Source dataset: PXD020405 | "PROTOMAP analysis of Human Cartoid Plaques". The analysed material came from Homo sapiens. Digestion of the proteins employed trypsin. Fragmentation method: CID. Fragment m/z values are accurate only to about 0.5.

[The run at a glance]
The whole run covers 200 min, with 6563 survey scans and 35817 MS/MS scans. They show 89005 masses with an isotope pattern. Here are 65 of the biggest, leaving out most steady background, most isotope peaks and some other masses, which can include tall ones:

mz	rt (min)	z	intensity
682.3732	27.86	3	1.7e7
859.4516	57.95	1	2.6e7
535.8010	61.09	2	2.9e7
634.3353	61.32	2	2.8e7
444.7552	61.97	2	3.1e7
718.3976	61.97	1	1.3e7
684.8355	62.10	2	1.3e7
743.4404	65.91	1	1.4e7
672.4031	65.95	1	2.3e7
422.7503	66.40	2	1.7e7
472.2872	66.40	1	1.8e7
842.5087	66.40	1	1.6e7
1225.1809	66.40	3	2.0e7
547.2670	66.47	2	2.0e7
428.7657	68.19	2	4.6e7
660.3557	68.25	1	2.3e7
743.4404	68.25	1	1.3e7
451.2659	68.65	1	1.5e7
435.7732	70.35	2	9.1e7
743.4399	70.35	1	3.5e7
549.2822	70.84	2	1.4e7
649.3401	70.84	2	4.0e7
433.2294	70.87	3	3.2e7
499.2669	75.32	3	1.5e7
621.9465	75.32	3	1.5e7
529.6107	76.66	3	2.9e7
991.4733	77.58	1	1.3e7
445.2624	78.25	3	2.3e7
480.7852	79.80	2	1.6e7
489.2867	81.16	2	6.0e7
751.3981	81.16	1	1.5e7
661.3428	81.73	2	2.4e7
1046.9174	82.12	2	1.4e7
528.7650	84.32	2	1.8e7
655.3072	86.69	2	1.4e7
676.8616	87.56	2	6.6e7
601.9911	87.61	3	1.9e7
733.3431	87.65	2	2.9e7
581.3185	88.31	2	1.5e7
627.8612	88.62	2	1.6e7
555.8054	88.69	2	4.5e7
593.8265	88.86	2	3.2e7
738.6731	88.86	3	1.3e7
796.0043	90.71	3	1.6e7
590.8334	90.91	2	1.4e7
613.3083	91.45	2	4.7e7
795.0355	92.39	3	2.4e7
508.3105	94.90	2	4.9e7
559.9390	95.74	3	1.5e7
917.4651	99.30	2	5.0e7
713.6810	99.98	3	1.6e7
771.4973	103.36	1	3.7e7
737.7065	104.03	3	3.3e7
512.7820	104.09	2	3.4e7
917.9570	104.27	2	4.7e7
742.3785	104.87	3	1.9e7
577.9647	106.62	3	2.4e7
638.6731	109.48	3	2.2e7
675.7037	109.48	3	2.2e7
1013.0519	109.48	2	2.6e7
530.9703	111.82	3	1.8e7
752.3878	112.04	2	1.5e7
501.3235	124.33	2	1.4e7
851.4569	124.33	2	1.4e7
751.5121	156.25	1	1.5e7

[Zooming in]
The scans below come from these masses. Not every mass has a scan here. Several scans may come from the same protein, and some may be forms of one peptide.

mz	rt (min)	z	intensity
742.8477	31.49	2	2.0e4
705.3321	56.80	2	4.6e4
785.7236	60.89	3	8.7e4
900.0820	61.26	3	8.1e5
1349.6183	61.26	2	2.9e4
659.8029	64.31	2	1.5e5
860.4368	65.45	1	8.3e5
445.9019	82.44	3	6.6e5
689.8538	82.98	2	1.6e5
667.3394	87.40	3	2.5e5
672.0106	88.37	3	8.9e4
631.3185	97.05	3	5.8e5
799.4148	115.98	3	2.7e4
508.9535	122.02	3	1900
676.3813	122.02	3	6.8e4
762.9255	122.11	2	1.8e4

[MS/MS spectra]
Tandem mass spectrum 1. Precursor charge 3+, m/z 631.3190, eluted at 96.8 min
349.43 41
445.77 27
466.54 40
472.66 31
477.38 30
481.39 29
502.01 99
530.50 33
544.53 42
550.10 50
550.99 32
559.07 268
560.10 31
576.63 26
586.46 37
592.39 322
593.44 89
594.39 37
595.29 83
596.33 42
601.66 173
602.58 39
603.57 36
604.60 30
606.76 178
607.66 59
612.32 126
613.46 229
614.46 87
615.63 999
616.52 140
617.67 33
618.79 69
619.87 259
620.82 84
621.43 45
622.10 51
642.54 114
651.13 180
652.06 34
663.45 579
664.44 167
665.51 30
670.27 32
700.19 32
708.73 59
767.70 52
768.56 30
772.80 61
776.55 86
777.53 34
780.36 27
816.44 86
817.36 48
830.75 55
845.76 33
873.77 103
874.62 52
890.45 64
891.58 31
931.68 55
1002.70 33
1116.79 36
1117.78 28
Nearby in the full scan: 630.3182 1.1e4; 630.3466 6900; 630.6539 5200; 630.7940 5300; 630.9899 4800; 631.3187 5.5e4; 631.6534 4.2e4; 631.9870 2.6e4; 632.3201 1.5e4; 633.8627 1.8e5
Peptide call: none found

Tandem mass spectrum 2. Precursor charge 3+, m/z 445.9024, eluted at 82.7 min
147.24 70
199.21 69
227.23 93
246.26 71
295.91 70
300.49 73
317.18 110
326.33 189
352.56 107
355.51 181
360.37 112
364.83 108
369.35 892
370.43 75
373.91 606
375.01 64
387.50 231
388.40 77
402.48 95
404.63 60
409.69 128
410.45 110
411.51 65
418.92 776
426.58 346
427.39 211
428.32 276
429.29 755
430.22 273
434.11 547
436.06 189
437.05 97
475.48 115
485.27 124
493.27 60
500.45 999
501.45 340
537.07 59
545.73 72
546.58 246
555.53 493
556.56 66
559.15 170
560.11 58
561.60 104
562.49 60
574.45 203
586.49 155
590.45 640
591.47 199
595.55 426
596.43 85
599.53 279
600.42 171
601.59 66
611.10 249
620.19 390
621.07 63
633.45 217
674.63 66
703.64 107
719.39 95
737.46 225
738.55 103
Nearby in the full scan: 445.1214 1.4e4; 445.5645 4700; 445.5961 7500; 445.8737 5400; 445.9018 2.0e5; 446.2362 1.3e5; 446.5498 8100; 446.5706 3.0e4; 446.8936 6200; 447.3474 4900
Peptide call: STSGGTAALGC(+71.04)LVK
Posterior probability: 0.30
Source protein: Immunoglobulin gamma-1 heavy chain (P0DOX5) (or a close relative), if the peptide is right
Ion assignments:
590.45 y5
373.91 b9 2+
595.55 b13 2+
633.45 b8
574.45 y12 2+
591.47 y5 isotope
586.49 b13-H2O 2+
317.18 b8 2+
364.83 b9-H2O 2+
402.48 b10 2+
545.73 b12 2+
246.26 y2
295.91 y5 2+
147.24 y1

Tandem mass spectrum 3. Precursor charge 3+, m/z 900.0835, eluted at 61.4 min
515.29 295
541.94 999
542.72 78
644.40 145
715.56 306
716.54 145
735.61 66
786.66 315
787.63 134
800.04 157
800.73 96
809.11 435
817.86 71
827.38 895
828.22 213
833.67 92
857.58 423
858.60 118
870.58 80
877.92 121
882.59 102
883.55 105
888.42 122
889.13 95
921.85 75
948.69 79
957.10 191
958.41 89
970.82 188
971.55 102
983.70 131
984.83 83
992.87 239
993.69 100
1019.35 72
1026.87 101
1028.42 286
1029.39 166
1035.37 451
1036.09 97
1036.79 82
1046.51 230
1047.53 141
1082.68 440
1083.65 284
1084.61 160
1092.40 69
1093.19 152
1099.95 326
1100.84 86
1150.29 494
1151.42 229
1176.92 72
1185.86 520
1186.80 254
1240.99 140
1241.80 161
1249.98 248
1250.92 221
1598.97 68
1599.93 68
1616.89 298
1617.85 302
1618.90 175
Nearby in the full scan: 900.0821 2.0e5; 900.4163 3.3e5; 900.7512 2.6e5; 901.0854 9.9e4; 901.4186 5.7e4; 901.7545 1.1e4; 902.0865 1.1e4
Peptide call: AEGAATEEEGTPKESEPQAAAEPAEAK
Posterior probability: 0.99
Source protein: Brain acid soluble protein 1 (BASP1, P80723)
Ion assignments:
541.94 y11 2+
827.38 y16 2+
1185.86 y23 2+
1150.29 y22 2+
1035.37 y20 2+
1082.68 y11
809.11 b16 2+
857.58 y9
1099.95 y21 2+
786.66 y8
715.56 y7
1617.85 b16 isotope
1616.89 b16
515.29 y5
1028.42 b21 2+ or b11-H2O
1083.65 y11 isotope
1249.98 y25 2+
992.87 b20 2+
1046.51 b11
957.10 b19 2+
970.82 y19 2+
800.04 b16-H2O 2+
644.40 y6
716.54 y7 isotope
1047.53 b11 isotope
1240.99 b25 2+ or y25-H2O 2+
787.63 y8 isotope
983.70 b20-H2O 2+
888.42 b9
877.92 y17 2+
858.60 y9 isotope
833.67 y25 3+
921.85 b18 2+
1019.35 b21-H2O 2+
1599.93 b16-H2O isotope
1598.97 b16-H2O
735.61 b15-H2O 2+

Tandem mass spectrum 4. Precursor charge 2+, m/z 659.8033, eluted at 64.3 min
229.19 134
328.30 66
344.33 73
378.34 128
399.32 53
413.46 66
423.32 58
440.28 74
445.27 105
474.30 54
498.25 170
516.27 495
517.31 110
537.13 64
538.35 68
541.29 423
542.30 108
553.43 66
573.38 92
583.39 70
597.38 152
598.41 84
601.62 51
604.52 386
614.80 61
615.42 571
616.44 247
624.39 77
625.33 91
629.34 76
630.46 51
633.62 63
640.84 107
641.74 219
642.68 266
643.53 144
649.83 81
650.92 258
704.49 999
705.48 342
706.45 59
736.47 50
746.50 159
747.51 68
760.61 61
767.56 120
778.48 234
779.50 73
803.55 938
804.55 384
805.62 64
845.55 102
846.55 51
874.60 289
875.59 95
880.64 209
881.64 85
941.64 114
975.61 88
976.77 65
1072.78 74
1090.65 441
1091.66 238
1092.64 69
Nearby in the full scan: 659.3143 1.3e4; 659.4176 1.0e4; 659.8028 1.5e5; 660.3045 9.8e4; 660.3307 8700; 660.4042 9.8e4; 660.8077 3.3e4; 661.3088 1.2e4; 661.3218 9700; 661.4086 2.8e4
Peptide call: no confident match

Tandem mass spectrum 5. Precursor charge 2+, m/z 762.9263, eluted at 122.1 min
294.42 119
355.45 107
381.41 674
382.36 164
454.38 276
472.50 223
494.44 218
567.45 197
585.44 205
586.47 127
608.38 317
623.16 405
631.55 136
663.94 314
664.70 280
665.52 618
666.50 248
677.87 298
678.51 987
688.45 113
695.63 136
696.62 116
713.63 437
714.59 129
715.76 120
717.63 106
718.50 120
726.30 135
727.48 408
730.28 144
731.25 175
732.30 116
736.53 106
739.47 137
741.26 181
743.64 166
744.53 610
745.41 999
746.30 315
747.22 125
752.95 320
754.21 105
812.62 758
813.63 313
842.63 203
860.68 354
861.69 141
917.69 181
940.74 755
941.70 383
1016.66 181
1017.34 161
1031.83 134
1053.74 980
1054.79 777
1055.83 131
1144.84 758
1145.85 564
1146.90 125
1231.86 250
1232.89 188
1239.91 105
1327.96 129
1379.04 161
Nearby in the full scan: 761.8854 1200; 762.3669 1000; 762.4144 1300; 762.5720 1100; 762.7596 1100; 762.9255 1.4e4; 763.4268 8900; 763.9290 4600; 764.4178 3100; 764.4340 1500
Peptide call: VVSSVLQFGNISFK
Posterior probability: 0.99
Source protein: Myosin-10 (MYH10, P35580)
Ion assignments:
1053.74 y9
1054.79 y9 isotope
812.62 y7
1144.84 b11
940.74 y8
381.41 y3
665.52 y6
1145.85 b11 isotope
713.63 b7
941.70 y8 isotope
860.68 b8
608.38 y5
663.94 y12 2+
813.63 y7 isotope
454.38 b5-H2O
1231.86 b12
666.50 y6 isotope
472.50 b5
494.44 y4
585.44 b6
842.63 b8-H2O
567.45 b6-H2O
1232.89 b12 isotope
917.69 b9
382.36 y3 isotope
1379.04 b13
861.69 b8 isotope
695.63 b7-H2O
1031.83 b10
714.59 b7 isotope
294.42 y2
355.45 b4-H2O
1239.91 y11
754.21 precursor-H2O 2+

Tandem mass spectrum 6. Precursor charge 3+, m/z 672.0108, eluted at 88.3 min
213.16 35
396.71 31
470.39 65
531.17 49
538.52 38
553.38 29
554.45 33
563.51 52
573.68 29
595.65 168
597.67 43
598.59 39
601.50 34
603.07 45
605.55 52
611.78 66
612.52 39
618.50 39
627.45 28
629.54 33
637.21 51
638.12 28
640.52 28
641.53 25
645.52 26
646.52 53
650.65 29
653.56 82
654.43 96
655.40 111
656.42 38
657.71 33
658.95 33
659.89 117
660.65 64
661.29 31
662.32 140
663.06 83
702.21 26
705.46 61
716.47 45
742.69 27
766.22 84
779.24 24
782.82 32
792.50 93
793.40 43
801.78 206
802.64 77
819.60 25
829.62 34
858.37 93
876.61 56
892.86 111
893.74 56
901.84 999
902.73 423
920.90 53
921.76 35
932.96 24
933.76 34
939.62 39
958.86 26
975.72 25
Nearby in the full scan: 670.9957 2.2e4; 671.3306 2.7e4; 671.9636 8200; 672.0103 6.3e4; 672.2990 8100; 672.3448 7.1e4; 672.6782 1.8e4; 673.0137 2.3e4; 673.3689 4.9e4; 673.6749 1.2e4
Peptide call: VLSIAQAHSPAFSC(+71.04)EQVR
Posterior probability: 0.90
Source protein: Monocyte differentiation antigen CD14 (CD14, P08571)
Ion assignments:
901.84 y16 2+
801.78 y14 2+
655.40 b13 2+ or a7
892.86 y16-H2O 2+ or y16-NH3 2+
792.50 y6 or a8
858.37 y15 2+
766.22 y13 2+
705.46 y5
531.17 y4
213.16 b2
554.45 y9 2+

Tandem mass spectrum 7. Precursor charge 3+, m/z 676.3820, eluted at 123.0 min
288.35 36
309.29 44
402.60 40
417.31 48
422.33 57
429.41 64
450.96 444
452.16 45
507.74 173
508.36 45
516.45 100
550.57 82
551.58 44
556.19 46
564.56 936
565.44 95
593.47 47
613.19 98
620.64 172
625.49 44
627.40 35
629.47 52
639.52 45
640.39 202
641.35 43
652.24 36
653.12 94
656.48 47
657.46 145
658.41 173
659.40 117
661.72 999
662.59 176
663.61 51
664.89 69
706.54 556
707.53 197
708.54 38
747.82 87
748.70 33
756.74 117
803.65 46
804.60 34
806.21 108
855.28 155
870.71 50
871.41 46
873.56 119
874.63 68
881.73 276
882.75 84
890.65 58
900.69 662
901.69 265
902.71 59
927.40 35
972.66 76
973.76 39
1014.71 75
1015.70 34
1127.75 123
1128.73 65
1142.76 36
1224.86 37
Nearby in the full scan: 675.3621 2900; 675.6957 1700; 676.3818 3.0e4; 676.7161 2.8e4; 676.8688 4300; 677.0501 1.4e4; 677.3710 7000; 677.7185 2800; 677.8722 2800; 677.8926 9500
Peptide call: NHLVEIPPNLPSSLVELR
Posterior probability: 0.99
Source protein: Biglycan (BGN, P21810)
Ion assignments:
661.72 y12 2+
564.56 y10 2+ or b10 2+
900.69 y8
706.54 b6
450.96 b8 2+ or y8 2+
901.69 y8 isotope
707.53 b6 isotope
507.74 y9 2+ or b9 2+
1127.75 y10 or b10
756.74 b14 2+
806.21 b15 2+
516.45 y4
613.19 y11 2+ or b11 2+
747.82 b14-H2O 2+
1014.71 b9
629.47 y5
870.71 b16 2+
417.31 y3
656.48 b12 2+
593.47 b5
288.35 y2
1015.70 b9 isotope

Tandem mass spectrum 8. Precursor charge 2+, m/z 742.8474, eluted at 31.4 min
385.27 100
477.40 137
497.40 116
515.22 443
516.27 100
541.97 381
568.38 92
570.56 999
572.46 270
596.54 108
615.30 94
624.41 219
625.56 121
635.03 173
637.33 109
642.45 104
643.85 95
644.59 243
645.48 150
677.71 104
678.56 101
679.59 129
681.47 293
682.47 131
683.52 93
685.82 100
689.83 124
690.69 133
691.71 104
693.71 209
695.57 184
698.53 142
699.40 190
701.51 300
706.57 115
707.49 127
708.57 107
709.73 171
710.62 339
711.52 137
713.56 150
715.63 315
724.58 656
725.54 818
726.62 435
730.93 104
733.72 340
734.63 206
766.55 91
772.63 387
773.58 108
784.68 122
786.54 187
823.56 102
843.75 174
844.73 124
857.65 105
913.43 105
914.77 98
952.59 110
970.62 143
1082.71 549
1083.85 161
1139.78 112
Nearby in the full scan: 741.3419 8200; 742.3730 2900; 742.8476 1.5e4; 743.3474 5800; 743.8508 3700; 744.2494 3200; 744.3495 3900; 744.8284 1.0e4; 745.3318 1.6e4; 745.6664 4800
Peptide call: unidentified

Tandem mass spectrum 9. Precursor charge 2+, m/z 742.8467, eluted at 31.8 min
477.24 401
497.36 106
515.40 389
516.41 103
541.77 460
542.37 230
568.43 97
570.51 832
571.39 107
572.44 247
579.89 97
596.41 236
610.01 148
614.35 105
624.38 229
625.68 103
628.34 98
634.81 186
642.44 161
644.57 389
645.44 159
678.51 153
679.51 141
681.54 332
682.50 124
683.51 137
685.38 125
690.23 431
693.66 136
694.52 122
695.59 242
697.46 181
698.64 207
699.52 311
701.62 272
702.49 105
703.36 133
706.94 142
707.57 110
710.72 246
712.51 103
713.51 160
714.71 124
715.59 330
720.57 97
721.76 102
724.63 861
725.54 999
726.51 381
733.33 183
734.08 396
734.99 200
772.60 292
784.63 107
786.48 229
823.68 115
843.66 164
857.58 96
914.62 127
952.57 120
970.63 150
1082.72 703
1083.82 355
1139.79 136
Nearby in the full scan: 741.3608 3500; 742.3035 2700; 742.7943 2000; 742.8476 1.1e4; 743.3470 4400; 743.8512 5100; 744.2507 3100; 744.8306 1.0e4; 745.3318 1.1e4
Peptide call: unidentified

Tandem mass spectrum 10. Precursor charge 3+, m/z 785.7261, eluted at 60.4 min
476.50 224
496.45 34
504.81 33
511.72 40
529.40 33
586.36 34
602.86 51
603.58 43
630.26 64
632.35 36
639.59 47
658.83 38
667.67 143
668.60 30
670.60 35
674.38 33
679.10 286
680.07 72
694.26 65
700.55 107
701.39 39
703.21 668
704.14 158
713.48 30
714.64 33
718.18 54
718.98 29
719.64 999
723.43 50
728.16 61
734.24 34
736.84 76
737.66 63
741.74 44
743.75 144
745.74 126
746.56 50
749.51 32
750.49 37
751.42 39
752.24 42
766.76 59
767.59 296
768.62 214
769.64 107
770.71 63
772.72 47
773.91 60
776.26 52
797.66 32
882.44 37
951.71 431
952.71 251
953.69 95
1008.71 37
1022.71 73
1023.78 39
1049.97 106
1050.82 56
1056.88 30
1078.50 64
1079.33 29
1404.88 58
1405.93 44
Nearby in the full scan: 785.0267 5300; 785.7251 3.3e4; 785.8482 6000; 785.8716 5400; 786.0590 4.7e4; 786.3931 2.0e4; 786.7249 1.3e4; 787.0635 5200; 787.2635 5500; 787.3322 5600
Peptide call: unknown

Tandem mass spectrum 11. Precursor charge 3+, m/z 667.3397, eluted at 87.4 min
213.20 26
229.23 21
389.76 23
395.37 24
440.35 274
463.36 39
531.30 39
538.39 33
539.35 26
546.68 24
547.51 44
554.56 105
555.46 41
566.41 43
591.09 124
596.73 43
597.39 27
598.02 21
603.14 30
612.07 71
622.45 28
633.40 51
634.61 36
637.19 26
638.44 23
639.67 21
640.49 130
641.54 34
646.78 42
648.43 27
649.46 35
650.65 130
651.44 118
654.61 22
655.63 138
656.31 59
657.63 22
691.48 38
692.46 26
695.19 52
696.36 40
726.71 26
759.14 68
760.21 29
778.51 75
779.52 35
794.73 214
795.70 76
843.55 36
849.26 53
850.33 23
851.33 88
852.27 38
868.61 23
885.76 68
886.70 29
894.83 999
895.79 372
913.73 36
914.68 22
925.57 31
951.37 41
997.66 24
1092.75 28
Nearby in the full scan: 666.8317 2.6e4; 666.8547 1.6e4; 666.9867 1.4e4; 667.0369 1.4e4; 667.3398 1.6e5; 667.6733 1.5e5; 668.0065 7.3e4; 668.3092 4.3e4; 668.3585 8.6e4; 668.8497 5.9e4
Against scan 6, this peptide measures about 14.01 Da lighter. Shared peaks include that scan's b2 and y4. Moved by the same mass, divided by the ion's charge: scan 6's y14 2+ to 794.73, y15 2+ to 851.33, y16 2+ to 894.83.
Peptide call: VLSIAQAHSPAFSC(+57.02)EQVR
Posterior probability: 0.99
Source protein: Monocyte differentiation antigen CD14 (CD14, P08571)
Ion assignments:
894.83 y16 2+
440.35 y11 3+
794.73 y14 2+
655.63 b13 2+
650.65 y11-H2O 2+ or y11-NH3 2+
591.09 y10 2+
851.33 y15 2+
531.30 y4
925.57 y7
213.20 b2

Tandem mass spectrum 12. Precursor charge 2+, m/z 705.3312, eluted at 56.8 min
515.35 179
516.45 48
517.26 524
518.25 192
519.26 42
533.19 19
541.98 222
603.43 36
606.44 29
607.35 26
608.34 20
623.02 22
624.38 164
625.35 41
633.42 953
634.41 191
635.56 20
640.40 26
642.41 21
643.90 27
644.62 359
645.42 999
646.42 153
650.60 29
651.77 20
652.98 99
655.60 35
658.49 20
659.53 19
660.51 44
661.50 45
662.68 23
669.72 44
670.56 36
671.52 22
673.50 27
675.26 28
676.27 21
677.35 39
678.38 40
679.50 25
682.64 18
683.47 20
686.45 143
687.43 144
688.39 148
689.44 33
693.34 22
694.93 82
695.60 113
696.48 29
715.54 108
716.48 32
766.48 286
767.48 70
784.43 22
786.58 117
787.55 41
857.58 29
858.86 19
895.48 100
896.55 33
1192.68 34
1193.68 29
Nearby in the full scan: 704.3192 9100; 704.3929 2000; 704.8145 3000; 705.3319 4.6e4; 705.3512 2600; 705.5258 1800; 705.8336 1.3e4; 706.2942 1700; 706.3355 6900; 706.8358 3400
Peptide call: ES(-18.01)EPQAAAEPAEAK
Posterior probability: 0.40
Other contenders: ESE(-18.01)PQAAAEPAEAK (confidence 0.35); E(-18.01)SEPQAAAEPAEAK (confidence 0.15)
Source protein: Brain acid soluble protein 1 (BASP1, P80723)
Ion assignments for the first candidate:
644.62 y6
766.48 b8
541.98 y11 2+
515.35 y5
624.38 b6
786.58 y8
695.60 b7
715.54 y7
895.48 b9
767.48 b8 isotope
516.45 y5 isotope
625.35 b6 isotope
787.55 y8 isotope
678.38 b7-NH3
677.35 b7-H2O
1192.68 b12
896.55 b9 isotope
716.48 y7 isotope
857.58 y9

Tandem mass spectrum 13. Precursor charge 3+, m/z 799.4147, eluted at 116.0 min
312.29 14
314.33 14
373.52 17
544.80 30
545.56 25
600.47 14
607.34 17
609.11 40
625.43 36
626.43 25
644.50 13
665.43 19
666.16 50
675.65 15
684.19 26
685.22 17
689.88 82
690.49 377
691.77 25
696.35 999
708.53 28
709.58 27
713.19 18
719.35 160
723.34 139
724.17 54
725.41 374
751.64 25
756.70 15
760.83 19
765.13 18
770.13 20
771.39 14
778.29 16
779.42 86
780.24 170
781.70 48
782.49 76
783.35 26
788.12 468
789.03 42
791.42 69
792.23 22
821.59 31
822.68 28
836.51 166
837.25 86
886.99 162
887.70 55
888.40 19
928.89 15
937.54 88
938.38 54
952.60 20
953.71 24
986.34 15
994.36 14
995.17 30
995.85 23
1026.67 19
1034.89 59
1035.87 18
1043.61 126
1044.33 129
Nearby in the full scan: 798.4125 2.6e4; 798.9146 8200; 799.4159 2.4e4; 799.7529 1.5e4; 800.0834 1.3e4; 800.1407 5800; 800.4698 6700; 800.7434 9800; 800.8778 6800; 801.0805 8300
Peptide call: EIS(-18.01)PDTTLLDLQNNDISELRK
Posterior probability: 0.15
Other contenders: E(-18.01)ISPDTTLLDLQNNDISELRK (confidence 0.10); EISPD(-18.01)TTLLDLQNNDISELRK (confidence 0.05); EISPDT(-18.01)TLLDLQNNDISELRK (confidence 0.05)
Source protein: Biglycan (BGN, P21810), if the peptide is right
Ion assignments for the first candidate:
723.34 y12 2+
779.42 y13 2+
689.88 y18-H2O 3+
609.11 y10 2+
625.43 b6
544.80 y9 2+

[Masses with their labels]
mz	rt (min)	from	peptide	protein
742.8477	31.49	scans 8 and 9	unknown	-
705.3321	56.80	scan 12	ES(-18.01)EPQAAAEPAEAK (site uncertain)	BASP1
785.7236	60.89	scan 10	unknown	-
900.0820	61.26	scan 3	AEGAATEEEGTPKESEPQAAAEPAEAK	BASP1
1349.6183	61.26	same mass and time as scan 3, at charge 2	AEGAATEEEGTPKESEPQAAAEPAEAK	BASP1
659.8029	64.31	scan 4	unknown	-
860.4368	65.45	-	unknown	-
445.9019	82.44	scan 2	STSGGTAALGC(+71.04)LVK (only a guess)	Immunoglobulin gamma-1 heavy chain (P0DOX5) (or a close relative), if the peptide is right
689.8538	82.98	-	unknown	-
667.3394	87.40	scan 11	VLSIAQAHSPAFSC(+57.02)EQVR	CD14
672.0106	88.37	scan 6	VLSIAQAHSPAFSC(+71.04)EQVR	CD14
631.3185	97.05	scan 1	unknown	-
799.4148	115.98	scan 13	EIS(-18.01)PDTTLLDLQNNDISELRK (only a guess)	BGN, if the peptide is right
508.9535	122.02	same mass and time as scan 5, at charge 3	VVSSVLQFGNISFK	MYH10
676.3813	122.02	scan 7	NHLVEIPPNLPSSLVELR	BGN
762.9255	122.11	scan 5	VVSSVLQFGNISFK	MYH10

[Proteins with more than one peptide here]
- Scans 3 and 12: 2 peptides of Brain acid soluble protein 1 (BASP1, P80723). These scans cover residues 26-52 of its 227 residues.